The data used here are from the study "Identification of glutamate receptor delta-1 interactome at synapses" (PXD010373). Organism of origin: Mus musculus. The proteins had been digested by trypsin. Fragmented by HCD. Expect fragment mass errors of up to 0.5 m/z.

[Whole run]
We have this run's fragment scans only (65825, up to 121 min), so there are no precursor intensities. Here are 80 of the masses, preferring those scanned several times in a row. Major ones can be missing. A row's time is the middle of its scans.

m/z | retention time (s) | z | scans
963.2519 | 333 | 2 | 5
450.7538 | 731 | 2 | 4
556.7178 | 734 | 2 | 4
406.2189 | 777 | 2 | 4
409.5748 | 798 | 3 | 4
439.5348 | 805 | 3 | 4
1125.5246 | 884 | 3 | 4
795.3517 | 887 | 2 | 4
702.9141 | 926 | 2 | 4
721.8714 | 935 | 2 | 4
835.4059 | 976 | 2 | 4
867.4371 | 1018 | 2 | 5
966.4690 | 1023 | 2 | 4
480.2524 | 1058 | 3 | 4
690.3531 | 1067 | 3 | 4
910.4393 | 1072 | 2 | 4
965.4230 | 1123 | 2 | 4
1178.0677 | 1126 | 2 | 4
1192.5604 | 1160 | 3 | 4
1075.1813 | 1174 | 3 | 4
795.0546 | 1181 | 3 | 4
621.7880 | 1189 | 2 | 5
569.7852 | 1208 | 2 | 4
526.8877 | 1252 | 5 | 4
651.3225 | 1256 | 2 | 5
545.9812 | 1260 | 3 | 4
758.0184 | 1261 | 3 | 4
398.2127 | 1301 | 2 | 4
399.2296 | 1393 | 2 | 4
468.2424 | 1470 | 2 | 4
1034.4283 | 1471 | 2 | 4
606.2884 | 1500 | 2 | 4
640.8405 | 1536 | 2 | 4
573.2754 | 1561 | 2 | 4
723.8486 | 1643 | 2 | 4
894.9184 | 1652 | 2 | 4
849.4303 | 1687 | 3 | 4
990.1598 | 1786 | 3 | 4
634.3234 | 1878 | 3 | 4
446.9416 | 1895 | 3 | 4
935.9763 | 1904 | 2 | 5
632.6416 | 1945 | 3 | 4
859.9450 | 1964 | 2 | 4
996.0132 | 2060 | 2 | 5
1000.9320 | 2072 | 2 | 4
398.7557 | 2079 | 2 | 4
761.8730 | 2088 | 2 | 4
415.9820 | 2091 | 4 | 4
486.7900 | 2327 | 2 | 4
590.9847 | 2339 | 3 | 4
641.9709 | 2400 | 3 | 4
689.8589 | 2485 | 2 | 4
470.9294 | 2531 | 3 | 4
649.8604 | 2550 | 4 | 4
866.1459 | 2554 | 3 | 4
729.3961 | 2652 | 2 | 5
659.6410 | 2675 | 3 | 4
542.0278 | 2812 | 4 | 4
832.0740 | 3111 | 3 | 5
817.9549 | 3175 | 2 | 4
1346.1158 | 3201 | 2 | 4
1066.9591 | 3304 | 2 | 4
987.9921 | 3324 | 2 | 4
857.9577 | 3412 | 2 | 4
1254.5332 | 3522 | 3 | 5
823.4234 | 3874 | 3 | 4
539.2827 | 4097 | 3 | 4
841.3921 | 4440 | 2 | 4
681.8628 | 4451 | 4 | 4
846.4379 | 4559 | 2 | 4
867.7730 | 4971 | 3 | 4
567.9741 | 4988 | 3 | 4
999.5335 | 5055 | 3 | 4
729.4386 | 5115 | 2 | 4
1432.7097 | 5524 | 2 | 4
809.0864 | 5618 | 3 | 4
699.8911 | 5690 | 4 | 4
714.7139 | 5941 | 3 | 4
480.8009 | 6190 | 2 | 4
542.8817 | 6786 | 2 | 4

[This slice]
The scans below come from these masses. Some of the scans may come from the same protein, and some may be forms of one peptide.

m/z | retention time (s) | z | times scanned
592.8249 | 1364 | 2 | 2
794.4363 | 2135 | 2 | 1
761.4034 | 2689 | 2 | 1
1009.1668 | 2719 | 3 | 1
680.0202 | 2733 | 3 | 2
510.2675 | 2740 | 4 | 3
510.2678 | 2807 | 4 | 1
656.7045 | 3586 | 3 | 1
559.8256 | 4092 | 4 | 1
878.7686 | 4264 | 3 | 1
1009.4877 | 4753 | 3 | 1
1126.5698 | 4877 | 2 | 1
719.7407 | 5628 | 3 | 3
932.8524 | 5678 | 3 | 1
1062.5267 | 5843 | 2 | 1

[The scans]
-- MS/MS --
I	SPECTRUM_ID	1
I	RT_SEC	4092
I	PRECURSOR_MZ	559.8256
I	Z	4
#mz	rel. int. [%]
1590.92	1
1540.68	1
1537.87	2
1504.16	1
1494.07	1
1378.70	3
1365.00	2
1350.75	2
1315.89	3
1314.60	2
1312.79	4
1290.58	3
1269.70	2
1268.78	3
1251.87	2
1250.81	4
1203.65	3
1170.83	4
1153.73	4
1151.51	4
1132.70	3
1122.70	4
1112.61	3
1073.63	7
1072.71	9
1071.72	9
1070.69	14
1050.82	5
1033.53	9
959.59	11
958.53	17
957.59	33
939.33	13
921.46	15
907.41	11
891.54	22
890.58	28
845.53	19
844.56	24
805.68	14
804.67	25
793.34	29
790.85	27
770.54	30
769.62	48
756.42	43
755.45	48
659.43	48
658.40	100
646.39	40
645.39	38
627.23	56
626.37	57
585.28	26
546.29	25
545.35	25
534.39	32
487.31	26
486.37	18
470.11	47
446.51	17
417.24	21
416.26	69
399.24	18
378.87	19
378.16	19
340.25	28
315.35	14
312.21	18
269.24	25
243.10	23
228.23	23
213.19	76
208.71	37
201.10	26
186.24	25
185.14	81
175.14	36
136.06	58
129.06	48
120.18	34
Labelled peaks: y1 +R 175.14, y3 +KL 416.26, y3^2 208.71, y4 +E 545.35, y5 +L 658.40, y7 +EG 844.56, y8 +L 957.59, y9 +I 1070.69, y11 +NK 1312.79, y13 +PQ 1537.87, y13^2 769.62, y16^2 +GNA 890.58, y17^2 +P 939.33, y17^3 626.37, b2 +VL 213.19, b9-NH3 907.41, a2 185.14, a5 486.37, immonium F 120.18, y3 iso1 417.24, y5 iso1 659.43, y8 iso1 958.53, y9 iso1 1071.72
Sequence: VLFPGNAPQNKILEGLEKLR
Match probability: 99%
Source protein: Microtubule-associated protein 1A (Map1a, Q9QYR6)

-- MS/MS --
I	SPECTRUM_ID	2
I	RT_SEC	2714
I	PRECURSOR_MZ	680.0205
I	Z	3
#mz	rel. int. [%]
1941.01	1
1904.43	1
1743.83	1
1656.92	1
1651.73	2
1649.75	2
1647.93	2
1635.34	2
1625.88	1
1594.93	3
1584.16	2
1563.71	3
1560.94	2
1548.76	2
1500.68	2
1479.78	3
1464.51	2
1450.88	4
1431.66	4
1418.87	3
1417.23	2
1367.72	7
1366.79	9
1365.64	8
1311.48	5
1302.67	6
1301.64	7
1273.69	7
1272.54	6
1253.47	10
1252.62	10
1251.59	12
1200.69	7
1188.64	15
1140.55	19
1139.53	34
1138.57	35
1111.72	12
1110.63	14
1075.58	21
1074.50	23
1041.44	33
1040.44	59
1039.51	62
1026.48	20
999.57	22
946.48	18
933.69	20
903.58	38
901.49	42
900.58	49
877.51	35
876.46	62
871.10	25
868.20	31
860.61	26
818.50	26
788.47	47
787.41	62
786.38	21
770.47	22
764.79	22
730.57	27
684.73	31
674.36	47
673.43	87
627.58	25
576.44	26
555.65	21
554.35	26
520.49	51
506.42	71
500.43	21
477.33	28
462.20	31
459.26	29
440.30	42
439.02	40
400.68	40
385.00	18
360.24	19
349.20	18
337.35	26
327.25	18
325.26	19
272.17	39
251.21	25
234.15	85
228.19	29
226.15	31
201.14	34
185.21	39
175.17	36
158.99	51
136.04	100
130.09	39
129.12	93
Labelled peaks: y2 +SK 234.15, y3 +D 349.20, y3^2 175.17, y4 +K 477.33, y5 +V 576.44, y6 +P 673.43, y6^2 337.35, y7 +N 787.41, y8 +L 900.58, y9 +V 999.57, y9^2 500.43, b5^2 251.21, b8 +LDM[+15.9949] 876.46, b8^2 439.02, b9 +Y 1039.51, b9^2 520.49, b10 +V 1138.57, b11 +L 1251.59, b12 +N 1365.64, b17^2 946.48, y1-H2O 129.12, y4-H2O 459.26, y7-NH3 770.47, b4-H2O 327.25, immonium Y 136.04, y6 iso1 674.36, b8 iso1 877.51, b11 iso1 1252.62
Sequence: MGVGRLDM[+15.9949]YVLNPVKDSK
Match probability: 90%
Not ruled out: M[+15.9949]GVGRLDMYVLNPVKDSK, 10%
Source protein: Microtubule-associated protein 1A (Map1a, Q9QYR6)

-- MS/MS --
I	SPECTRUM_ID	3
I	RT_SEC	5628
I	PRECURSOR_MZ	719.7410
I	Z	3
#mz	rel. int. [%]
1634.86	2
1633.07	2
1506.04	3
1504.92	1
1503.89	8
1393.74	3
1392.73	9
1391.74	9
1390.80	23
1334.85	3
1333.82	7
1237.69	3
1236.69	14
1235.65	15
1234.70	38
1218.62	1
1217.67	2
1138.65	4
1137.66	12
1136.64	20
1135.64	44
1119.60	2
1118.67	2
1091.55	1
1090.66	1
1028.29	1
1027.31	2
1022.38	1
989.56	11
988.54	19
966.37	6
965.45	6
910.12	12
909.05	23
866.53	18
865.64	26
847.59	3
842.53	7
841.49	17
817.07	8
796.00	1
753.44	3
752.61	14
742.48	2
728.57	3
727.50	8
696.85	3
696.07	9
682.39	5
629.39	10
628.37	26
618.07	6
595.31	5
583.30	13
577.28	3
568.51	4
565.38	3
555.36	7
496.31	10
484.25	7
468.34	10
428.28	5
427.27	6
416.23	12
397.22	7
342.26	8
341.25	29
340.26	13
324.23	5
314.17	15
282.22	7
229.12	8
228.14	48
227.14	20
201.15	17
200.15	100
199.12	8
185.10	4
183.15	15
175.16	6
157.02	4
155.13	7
Labelled peaks: y1 +R 175.16, y3 +KL 416.23, y5 +PD 628.37, y6 +V 727.50, y7 +N 841.49, y8 +F 988.54, y9 +F 1135.64, y9^2 568.51, y10 +V 1234.70, y10^2 618.07, y11 +V 1333.82, y12 +G 1390.80, y12^2 696.07, y13 +L 1503.89, y13^2 752.61, y14^2 +E 817.07, y15^2 +P 865.64, y16^2 +S 909.05, y17^2 +I 965.45, b2 +NL 228.14, b3 +I 341.25, b4 +S 428.28, y1-H2O 157.02, y9-NH3 1118.67, b3-NH3 324.23, a2 200.15, y13-H2O^3 or y13-NH3^3 496.31, y5 iso1 629.39, y6 iso1 728.57, y7 iso1 842.53, y8 iso1 989.56, y9-NH3 iso1 1119.60, y9 iso1 1136.64, y10 iso1 1235.65, y11 iso1 1334.85, y12 iso1 1391.74, y13 iso1 1504.92
Sequence: NLISPELGVVFFNVPDKLR
Match probability: 99%
Source protein: Microtubule-associated protein 1A (Map1a, Q9QYR6)

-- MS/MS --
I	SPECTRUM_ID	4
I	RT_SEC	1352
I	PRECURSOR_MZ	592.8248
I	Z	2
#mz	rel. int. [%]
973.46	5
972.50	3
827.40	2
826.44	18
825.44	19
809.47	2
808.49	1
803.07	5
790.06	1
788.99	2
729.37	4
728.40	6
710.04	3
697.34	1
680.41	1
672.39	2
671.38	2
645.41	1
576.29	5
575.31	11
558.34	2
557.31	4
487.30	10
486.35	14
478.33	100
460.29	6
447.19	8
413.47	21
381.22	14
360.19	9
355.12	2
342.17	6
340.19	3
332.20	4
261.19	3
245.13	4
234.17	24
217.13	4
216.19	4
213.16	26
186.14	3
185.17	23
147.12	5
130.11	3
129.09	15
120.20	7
Against scan 1, the neutral mass is about 1051.64 Da lighter. The peaks in common include scan 1's b2. Moved by the same mass, divided by the ion's charge: scan 1's y11 to 261.19 (y2 here), y13 to 486.35 (y4 here), y17^2 to 413.47 (y8^2 here).
Labelled peaks: y1 +K 147.12, y2 +N 261.19, y4 +PQ 486.35, y5 +A 557.31, y7 +GN 728.40, y8 +P 825.44, y8^2 413.47, y9 +F 972.50, b2 +VL 213.16, b3 +F 360.19, y1-H2O 129.09, b3-H2O 342.17, a2 185.17, a3 332.20, immonium F 120.20, y5 iso1 558.34
Sequence: VLFPGNAPQNK
Match probability: 99%
Source protein: Microtubule-associated protein 1A (Map1a, Q9QYR6)

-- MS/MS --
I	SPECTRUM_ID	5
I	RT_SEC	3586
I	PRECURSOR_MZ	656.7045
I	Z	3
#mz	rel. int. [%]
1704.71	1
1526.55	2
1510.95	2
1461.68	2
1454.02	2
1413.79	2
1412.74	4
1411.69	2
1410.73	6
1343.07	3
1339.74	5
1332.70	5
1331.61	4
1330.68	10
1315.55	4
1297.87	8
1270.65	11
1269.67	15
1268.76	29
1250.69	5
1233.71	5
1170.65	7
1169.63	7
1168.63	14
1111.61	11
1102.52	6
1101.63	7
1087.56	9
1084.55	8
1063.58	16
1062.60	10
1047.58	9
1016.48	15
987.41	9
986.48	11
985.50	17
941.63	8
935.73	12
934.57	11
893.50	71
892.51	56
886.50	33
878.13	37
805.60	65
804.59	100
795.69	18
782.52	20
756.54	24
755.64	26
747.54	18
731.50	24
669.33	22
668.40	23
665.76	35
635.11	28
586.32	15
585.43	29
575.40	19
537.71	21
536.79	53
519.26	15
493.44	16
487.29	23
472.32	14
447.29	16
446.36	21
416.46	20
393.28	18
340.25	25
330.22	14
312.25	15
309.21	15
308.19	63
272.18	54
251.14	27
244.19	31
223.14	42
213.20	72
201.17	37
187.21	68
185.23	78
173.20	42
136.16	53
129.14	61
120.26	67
Labelled peaks: y4 446.36, y5 +E 575.40, y11 1268.76, y11^2 635.11, y12 +A 1339.74, y13 +N 1454.02, y14 +G 1510.95, y15^2 +P 804.59, y15^3 536.79, y16^2 +F 878.13, y17^2 +L 934.57, b2 +VL 213.20, y1-H2O 129.14, y11-H2O 1250.69, a2 185.23, immonium F 120.26, y11 iso1 1269.67
Sequence: VLFPGNAPQNKILEGLEK via the M+1 peak
Match probability: 99%
Source protein: Microtubule-associated protein 1A (Map1a, Q9QYR6)

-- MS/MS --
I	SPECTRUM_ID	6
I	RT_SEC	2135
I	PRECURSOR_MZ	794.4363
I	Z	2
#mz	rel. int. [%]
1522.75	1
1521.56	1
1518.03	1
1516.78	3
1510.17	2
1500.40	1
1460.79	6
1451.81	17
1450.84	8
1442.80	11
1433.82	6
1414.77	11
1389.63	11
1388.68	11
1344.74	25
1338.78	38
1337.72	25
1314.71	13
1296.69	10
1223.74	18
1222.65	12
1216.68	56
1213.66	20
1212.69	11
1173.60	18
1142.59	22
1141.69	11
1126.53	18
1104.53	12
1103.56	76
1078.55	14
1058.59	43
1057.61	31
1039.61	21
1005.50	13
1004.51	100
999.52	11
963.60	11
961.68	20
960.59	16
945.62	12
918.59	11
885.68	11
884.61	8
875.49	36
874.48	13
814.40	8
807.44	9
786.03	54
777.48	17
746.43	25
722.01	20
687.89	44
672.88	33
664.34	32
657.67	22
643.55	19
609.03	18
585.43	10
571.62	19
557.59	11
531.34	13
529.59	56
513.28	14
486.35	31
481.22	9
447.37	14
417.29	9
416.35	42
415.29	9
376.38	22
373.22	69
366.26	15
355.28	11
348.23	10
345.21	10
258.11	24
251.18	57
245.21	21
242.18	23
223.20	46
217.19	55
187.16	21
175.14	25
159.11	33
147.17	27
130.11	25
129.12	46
Labelled peaks: y1 +K 147.17, y3 +TQ 376.38, y4 +A 447.37, y6 +PV 643.55, y10 1222.65, y11 +D 1337.72, y12 +L 1450.84, b2 +HL 251.18, b3 +D 366.26, b4 +F 513.28, b9 1141.69, b10 +A 1212.69, y1-H2O 129.12, y2-NH3 258.11, y12-NH3 1433.82, b3-H2O 348.23, b11-NH3 1296.69, a2 223.20, b7 or y8-NH3 945.62
Sequence: HLDFLRYPVATQK
Match probability: 99%
Source protein: Microtubule-associated protein 1A (Map1a, Q9QYR6)

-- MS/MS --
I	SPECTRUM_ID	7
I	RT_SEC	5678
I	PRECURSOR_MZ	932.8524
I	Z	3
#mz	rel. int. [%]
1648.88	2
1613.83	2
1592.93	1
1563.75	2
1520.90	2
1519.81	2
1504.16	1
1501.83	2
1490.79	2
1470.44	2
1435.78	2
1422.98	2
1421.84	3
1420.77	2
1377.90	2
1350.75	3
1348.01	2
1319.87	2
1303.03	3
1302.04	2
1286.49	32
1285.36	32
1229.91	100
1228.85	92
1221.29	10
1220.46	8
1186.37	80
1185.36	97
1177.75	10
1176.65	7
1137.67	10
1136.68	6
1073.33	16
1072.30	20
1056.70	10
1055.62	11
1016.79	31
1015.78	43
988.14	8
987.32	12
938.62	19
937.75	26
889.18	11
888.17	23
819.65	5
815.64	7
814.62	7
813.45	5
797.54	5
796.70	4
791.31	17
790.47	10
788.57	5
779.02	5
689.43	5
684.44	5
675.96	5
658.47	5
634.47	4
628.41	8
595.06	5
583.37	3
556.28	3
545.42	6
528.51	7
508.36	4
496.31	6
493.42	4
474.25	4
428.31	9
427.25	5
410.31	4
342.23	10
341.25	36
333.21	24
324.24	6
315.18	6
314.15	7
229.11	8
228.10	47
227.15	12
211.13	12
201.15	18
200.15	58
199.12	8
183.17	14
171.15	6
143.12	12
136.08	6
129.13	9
Against scan 3, the neutral mass is about 639.33 Da heavier. Shared peaks include scan 3's b2, b3 and b4. Shifted by that mass, divided by the ion's charge: scan 3's y3 to 1055.62 (y9 here), y9^2 to 888.17 (y15^2 here), y10^2 to 937.75 (y16^2 here), y12^2 to 1015.78 (y18^2 here), y13^2 to 1072.30 (y19^2 here).
Labelled peaks: y3 +ASR 333.21, y5 +PD 545.42, y6 +L 658.47, y9 +KLR 1055.62, y9^2 528.51, y11^2 +PD 634.47, y15^2 888.17, y16^2 +V 937.75, y17^2 +V 987.32, y18^2 +G 1015.78, y19^2 +L 1072.30, y20^2 +E 1136.68, y21^2 +P 1185.36, y21^3 790.47, y22^2 +S 1228.85, y22^3 819.65, y23^2 +I 1285.36, b2 +NL 228.10, b3 +I 341.25, b4 +S 428.31, y7-NH3 797.54, b2-NH3 211.13, b3-NH3 324.24, b4-H2O 410.31, b5-NH3 508.36, a2 200.15
Sequence: NLISPELGVVFFNVPDKLRLPDASR
Match probability: 99%
Source protein: Microtubule-associated protein 1A (Map1a, Q9QYR6)

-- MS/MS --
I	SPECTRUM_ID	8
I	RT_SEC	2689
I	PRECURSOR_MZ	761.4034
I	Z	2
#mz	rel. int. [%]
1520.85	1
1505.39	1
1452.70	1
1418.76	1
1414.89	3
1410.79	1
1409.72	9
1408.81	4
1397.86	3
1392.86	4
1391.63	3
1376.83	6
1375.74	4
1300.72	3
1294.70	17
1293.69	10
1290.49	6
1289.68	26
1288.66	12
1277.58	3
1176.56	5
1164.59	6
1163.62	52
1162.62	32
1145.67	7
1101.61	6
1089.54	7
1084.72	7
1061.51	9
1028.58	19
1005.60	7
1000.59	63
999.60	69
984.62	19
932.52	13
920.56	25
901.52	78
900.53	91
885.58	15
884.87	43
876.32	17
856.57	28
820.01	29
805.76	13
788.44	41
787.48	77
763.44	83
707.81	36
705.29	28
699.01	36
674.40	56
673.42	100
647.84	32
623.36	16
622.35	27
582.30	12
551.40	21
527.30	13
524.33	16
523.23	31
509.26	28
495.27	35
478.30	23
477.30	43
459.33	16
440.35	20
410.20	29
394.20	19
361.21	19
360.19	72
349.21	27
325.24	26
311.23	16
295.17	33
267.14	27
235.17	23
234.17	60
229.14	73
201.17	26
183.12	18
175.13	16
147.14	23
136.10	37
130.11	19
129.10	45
Relative to scan 2, this peptide measures about 516.25 Da lighter. Shared peaks include that scan's y2, y3, y4, y6, y7, y8 and y9. Moved by the same mass: scan 2's b8 to 360.19 (b3 here), b9 to 523.23 (b4 here), b10 to 622.35 (b5 here).
Labelled peaks: y1 +K 147.14, y2 +S 234.17, y3 +D 349.21, y4 +K 477.30, y6 +PV 673.42, y7 +N 787.48, y7^2 394.20, y8 +L 900.53, y9 +V 999.60, y10 +Y 1162.62, y10^2 582.30, y11 +M 1293.69, y11^2 647.84, y12 +D 1408.81, b2 +LD 229.14, b3 +M 360.19, b4 +Y 523.23, b5 +V 622.35, b11 1288.66, b12 +S 1375.74, y1-H2O 129.10, y4-H2O 459.33, y12-NH3 1391.63, b9-NH3 1028.58, a2 201.17, a4 495.27, immonium Y 136.10, b3 iso1 361.21, y6 iso1 674.40, y7 iso1 788.44
Sequence: LDMYVLNPVKDSK
Match probability: 99%
Source protein: Microtubule-associated protein 1A (Map1a, Q9QYR6)

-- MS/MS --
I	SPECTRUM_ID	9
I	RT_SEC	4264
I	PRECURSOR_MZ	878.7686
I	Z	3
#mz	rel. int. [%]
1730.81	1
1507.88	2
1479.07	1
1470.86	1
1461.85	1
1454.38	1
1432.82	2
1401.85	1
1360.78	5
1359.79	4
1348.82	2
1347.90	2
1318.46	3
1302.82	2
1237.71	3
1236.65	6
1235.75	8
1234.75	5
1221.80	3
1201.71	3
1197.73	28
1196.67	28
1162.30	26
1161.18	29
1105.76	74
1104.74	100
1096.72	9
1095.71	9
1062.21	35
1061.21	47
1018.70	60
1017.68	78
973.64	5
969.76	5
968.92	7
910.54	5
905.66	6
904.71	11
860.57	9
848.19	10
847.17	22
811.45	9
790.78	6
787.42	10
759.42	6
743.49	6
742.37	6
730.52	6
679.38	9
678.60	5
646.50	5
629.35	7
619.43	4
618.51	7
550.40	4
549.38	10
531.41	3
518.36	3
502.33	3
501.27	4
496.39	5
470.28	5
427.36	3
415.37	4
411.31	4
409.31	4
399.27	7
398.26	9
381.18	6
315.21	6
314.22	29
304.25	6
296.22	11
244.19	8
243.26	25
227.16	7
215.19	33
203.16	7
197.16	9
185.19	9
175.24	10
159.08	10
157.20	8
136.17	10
Labelled peaks: y1 +R 175.24, y2 +E 304.25, y9 1235.75, y9^2 618.51, y12^2 +TQD 790.78, y13^2 +L 847.17, y14^2 +D 904.71, y15^2 +E 968.92, y16^2 +P 1017.68, y17^2 +S 1061.21, y18^2 +S 1104.74, y19^2 +L 1161.18, y20^2 +A 1196.67, b2 +EL 243.26, b3 +A 314.22, b4 +L 427.36, y1-H2O 157.20, y3-H2O 415.37, y18-H2O^2 1095.71, b3-H2O 296.22, b4-H2O 409.31, b5-H2O 496.39, b21-H2O^2 1221.80, a2 215.19, y9 iso1 1236.65
Sequence: ELALSSPEDLTQDFEELKREER
Match probability: 99%
Source protein: Microtubule-associated protein 1A (Map1a, Q9QYR6)

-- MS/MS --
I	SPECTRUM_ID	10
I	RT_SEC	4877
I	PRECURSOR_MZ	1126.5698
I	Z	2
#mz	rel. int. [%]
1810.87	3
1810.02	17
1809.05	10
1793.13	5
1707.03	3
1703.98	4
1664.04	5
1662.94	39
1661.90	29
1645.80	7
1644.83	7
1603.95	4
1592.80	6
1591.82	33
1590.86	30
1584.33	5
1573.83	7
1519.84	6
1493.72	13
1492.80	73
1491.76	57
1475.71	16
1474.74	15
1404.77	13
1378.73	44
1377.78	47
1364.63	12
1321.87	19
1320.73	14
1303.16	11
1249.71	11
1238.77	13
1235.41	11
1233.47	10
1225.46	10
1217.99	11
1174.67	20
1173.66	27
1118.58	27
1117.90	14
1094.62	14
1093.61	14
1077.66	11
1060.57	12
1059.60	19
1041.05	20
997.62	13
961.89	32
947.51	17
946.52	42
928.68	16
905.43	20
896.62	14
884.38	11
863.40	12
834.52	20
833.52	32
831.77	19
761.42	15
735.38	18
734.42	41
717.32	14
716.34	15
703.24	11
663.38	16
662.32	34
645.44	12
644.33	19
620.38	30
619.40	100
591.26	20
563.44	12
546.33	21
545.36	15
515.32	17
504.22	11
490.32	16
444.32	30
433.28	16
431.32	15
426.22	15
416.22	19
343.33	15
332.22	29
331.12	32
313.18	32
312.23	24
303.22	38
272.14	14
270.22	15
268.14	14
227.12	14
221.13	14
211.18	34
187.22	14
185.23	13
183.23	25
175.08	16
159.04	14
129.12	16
Labelled peaks: y2 +RK 303.22, y6 619.40, y7 +D 734.42, y8 +V 833.52, y9 +L 946.52, y10 +I 1059.60, y11 +N 1173.66, y12 +F 1320.73, y13 +G 1377.78, y14 +N 1491.76, y15 +V 1590.86, y16 +A 1661.90, y16^2 831.77, y17 +F 1809.05, y18^2 +L 961.89, b4 331.12, b5 +L 444.32, b6 +F 591.26, b7 +A 662.32, b8 +V 761.42, y1-H2O 129.12, y5-NH3 545.36, y7-H2O 716.34, y14-NH3 1474.74, y15-NH3 1573.83, y16-NH3 1644.83, b4-H2O 313.18, b5-H2O 426.22, b7-H2O 644.33, a5 416.22, y6 iso1 620.38, b7 iso1 663.38, y7 iso1 735.38, y8 iso1 834.52, y9 iso1 947.51, y10 iso1 1060.57, y11 iso1 1174.67, y13 iso1 1378.73, y14-NH3 iso1 1475.71, y15 iso1 1591.82, y16-NH3 iso1 1645.80
Sequence: GDSALFAVNGFNILVDGGSDRK
Match probability: 99%
Source protein: Microtubule-associated protein 1A (Map1a, Q9QYR6)

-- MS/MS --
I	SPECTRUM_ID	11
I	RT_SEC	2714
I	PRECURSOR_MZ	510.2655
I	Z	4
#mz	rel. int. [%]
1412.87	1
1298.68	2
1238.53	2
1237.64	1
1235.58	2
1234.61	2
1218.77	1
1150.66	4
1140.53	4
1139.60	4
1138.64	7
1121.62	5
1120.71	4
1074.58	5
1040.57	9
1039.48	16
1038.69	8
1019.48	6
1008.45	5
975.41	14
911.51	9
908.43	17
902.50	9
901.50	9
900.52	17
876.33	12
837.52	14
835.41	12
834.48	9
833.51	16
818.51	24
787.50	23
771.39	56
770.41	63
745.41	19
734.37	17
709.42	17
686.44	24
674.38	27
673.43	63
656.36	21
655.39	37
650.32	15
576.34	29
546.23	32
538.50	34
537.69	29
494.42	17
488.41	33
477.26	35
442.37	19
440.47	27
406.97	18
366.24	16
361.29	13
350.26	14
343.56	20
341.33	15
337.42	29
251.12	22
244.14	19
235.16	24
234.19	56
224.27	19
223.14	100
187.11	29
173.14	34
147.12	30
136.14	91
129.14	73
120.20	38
Same neutral mass as scan 2, at another charge and at about the same time. A modification may sit on another residue here, which would move the fragments between the two sites. Shared peaks include scan 2's b10, y2, y4, y5, y6, y6^2, y7 and y8.
Labelled peaks: y1 +K 147.12, y2 +S 234.19, y4 +KD 477.26, y5 +V 576.34, y6 +P 673.43, y6^2 337.42, y7 +N 787.50, y8 +L 900.52, b4 361.29, b7 +RLD 745.41, b8 +M 876.33, b9 +Y 1039.48, b10 +V 1138.64, y1-H2O 129.14, y6-H2O 655.39, y7-NH3 770.41, b2-H2O 187.11, b10-NH3 1121.62, b11-NH3 1234.61, a1 120.20, immonium Y 136.14, y6 iso1 674.38, y8 iso1 901.50, b9 iso1 1040.57, b10 iso1 1139.60, b11-NH3 iso1 1235.58
Sequence: M[+15.9949]GVGRLDMYVLNPVKDSK
Match probability: 60%
Not ruled out: MGVGRLDM[+15.9949]YVLNPVKDSK, 35%
Source protein: Microtubule-associated protein 1A (Map1a, Q9QYR6)

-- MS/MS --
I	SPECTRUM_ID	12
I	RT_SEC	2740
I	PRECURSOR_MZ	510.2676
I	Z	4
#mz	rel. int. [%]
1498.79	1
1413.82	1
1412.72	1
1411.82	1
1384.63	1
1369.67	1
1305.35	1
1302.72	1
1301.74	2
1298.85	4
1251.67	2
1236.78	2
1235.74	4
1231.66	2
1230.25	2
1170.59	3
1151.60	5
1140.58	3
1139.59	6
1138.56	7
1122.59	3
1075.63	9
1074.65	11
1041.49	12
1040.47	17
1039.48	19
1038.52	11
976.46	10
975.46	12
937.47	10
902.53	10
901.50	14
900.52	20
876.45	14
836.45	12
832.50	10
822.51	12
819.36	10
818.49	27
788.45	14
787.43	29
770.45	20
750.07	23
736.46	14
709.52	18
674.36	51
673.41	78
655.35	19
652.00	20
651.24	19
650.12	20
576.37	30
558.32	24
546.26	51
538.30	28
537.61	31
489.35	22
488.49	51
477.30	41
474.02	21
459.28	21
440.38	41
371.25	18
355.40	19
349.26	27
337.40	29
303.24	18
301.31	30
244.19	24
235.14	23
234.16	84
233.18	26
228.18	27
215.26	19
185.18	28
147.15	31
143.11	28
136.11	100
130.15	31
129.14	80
Same neutral mass as scan 2, in a different charge state and at about the same time. Recurring here: that scan's y2, y3, y4, y5, y6, y6^2, y7 and y8.
Labelled peaks: y1 +K 147.15, y2 +S 234.16, y3 +D 349.26, y4 +K 477.30, y5 +V 576.37, y6 +P 673.41, y6^2 337.40, y7 +N 787.43, y8 +L 900.52, b8 876.45, b9 +Y 1039.48, b10 +V 1138.56, b11 +L 1251.67, y1-H2O 129.14, y4-H2O 459.28, y5-H2O 558.32, y7-NH3 770.45, b15-H2O^2 836.45, b17-H2O^2 937.47, y11^2 or y6-H2O 655.35, immonium Y 136.11, y7 iso1 788.45, y8 iso1 901.50
Sequence: MGVGRLDM[+15.9949]YVLNPVKDSK
Match probability: 95%
Source protein: Microtubule-associated protein 1A (Map1a, Q9QYR6)

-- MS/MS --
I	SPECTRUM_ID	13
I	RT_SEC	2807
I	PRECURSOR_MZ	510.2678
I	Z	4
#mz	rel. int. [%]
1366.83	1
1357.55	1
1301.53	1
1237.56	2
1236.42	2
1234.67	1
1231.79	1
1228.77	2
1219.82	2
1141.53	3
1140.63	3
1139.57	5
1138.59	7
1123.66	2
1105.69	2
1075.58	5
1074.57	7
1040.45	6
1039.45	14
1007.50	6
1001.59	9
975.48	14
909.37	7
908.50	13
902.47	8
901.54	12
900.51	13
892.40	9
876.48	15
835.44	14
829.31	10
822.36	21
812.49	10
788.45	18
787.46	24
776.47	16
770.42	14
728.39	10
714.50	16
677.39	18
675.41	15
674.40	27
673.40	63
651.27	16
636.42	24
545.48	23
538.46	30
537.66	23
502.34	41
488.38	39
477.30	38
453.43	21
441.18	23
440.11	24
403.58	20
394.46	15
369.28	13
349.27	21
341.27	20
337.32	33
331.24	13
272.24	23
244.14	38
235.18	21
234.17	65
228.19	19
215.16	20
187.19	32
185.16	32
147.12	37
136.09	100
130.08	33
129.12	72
Same precursor as scan 12. Shared peaks include that scan's y1, y2, y3, y4, y6, y6^2, y7 and y8.
Labelled peaks: y1 +K 147.12, y2 +S 234.17, y3 +D 349.27, y4 +K 477.30, y6 +PV 673.40, y6^2 337.32, y7 +N 787.46, y7^2 394.46, y8 +L 900.51, y17^3 636.42, b9 1039.45, b10 +V 1138.59, y1-H2O 129.12, y3-H2O 331.24, y7-NH3 770.42, immonium Y 136.09, y6 iso1 674.40, b9 iso1 1040.45, b10 iso1 1139.57
Sequence: MGVGRLDM[+15.9949]YVLNPVKDSK
Match probability: 70%
Not ruled out: M[+15.9949]GVGRLDMYVLNPVKDSK, 30%
Source protein: Microtubule-associated protein 1A (Map1a, Q9QYR6)

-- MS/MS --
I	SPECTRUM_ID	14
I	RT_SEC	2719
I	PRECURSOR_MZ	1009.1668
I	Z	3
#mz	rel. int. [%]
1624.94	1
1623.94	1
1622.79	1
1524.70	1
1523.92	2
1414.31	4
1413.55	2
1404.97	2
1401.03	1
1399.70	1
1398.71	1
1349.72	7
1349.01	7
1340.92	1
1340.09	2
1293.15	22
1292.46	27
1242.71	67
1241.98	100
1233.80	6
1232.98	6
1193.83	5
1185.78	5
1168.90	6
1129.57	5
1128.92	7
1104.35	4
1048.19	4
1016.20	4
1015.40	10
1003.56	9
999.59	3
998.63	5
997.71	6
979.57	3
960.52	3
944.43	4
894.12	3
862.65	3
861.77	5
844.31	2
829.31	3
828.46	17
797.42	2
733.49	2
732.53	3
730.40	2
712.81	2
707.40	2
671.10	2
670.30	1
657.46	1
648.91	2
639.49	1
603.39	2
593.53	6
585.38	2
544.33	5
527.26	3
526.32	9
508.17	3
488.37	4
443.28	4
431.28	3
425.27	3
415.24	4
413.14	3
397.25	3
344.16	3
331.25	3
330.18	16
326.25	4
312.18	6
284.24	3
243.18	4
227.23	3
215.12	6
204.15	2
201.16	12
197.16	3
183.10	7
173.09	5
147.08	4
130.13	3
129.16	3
Labelled peaks: y1 +K 147.08, y4 +VIE 488.37, y5 +D 603.39, y6 +E 732.53, y10 1185.78, y10^2 593.53, y18^2 1015.40, y20^2 +NI 1128.92, y22^2 +PE 1241.98, y22^3 828.46, y23^2 +T 1292.46, y24^2 +L 1349.01, y25^2 +E 1413.55, b2 +EA 201.16, b3 +E 330.18, b4 +L 443.28, b5 +T 544.33, b9 997.71, y1-H2O 129.16, b2-H2O 183.10, b3-H2O 312.18, b4-H2O 425.27, b5-H2O 526.32, b13-NH3 1349.72, a2 173.09, precursor-H2O^3 1003.56, b5-H2O iso1 527.26, y6 iso1 733.49
Sequence: EAELTPENIAAAREESEPEVKEDVIEK
Match probability: 99%
Source protein: Microtubule-associated protein 1A (Map1a, Q9QYR6)

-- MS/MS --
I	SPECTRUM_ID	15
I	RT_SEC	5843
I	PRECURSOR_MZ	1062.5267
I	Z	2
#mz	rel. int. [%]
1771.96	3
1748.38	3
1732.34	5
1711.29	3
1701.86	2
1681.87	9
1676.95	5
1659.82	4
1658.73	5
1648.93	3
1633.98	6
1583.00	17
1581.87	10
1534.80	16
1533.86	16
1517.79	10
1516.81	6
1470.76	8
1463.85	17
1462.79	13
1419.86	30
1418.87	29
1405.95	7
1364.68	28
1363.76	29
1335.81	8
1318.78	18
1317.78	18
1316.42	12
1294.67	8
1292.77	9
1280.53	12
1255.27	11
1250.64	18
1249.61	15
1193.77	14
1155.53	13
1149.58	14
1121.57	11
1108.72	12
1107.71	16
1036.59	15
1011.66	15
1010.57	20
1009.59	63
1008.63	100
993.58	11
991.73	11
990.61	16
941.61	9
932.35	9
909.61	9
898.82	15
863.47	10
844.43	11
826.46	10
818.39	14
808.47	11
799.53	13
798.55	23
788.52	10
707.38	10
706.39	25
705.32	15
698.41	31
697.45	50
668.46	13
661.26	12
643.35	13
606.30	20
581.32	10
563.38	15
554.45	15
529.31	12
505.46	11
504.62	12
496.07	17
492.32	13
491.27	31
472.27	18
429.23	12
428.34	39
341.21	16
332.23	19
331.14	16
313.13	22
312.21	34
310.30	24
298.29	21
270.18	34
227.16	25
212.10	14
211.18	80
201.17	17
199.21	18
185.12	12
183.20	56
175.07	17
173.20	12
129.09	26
Relative to scan 10, the neutral mass is about 128.09 Da lighter. The peaks in common include that scan's b4. Moved by the same mass: scan 10's y2 to 175.07 (y1 here), y6 to 491.27 (y5 here), y7 to 606.30 (y6 here), y8 to 705.32 (y7 here), y9 to 818.39 (y8 here).
Labelled peaks: y1 +R 175.07, y5 491.27, y6 +D 606.30, y7 +V 705.32, y8 +L 818.39, y12 1249.61, y13 +N 1363.76, y14 +V 1462.79, y15 +A 1533.86, b2 +GD 173.20, b4 +SA 331.14, b10 932.35, b12 +FN 1193.77, b14 +IL 1419.86, b16 +VD 1633.98, y15-NH3 1516.81, a6 563.38, y5 iso1 492.32, y13 iso1 1364.68, y15 iso1 1534.80
Sequence: GDSALFAVNGFNILVDGGSDR
Match probability: 75%
Source protein: Microtubule-associated protein 1A (Map1a, Q9QYR6), if the peptide is right

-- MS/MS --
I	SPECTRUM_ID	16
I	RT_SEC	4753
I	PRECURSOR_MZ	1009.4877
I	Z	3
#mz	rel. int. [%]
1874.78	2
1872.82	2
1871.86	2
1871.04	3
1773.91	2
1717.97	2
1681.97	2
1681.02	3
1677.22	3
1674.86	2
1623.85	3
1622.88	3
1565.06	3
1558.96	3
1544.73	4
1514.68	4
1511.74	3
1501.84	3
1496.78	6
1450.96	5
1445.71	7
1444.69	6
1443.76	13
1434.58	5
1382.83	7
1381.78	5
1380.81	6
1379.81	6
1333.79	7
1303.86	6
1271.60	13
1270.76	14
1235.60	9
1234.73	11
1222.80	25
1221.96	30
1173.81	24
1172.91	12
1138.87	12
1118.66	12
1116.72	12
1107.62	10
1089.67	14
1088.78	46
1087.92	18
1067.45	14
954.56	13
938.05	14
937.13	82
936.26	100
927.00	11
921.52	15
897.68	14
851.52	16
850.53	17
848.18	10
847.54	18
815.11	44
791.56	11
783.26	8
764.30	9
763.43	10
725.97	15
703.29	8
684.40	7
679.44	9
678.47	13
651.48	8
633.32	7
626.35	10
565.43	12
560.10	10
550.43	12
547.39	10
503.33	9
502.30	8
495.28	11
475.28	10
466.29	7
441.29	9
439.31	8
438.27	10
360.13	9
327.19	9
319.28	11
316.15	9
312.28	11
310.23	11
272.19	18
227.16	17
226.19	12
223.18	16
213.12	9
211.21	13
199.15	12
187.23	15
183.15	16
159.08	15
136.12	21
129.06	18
Labelled peaks: no assignments
Sequence: no peptide assigned

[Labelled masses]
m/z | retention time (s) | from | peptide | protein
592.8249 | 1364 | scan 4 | VLFPGNAPQNK | Map1a
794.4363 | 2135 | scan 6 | HLDFLRYPVATQK | Map1a
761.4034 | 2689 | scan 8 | LDMYVLNPVKDSK | Map1a
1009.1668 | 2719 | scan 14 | EAELTPENIAAAREESEPEVKEDVIEK | Map1a
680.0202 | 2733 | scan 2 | MGVGRLDM[+15.9949]YVLNPVKDSK (site uncertain) | Map1a
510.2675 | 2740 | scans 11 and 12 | MGVGRLDM[+15.9949]YVLNPVKDSK | Map1a
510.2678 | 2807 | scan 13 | MGVGRLDM[+15.9949]YVLNPVKDSK (site uncertain) | Map1a
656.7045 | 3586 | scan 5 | VLFPGNAPQNKILEGLEK via the M+1 peak | Map1a
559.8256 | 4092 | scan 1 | VLFPGNAPQNKILEGLEKLR | Map1a
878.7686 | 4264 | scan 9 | ELALSSPEDLTQDFEELKREER | Map1a
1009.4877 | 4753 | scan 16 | unassigned | -
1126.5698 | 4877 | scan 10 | GDSALFAVNGFNILVDGGSDRK | Map1a
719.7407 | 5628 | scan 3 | NLISPELGVVFFNVPDKLR | Map1a
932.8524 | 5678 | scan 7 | NLISPELGVVFFNVPDKLRLPDASR | Map1a
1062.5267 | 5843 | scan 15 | GDSALFAVNGFNILVDGGSDR (uncertain) | Map1a, if the peptide is right

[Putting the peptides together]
- Scans 1, 2, 3, 4, 5, 6, 7, 8, 9, 10, 11, 12, 13 and 14: 11 peptides of Microtubule-associated protein 1A (Map1a, Q9QYR6). These scans cover residues 48-69, 126-150, 193-210, 265-297, 522-543 and 629-655 of its 2776 residues. Scan 15 may belong here too.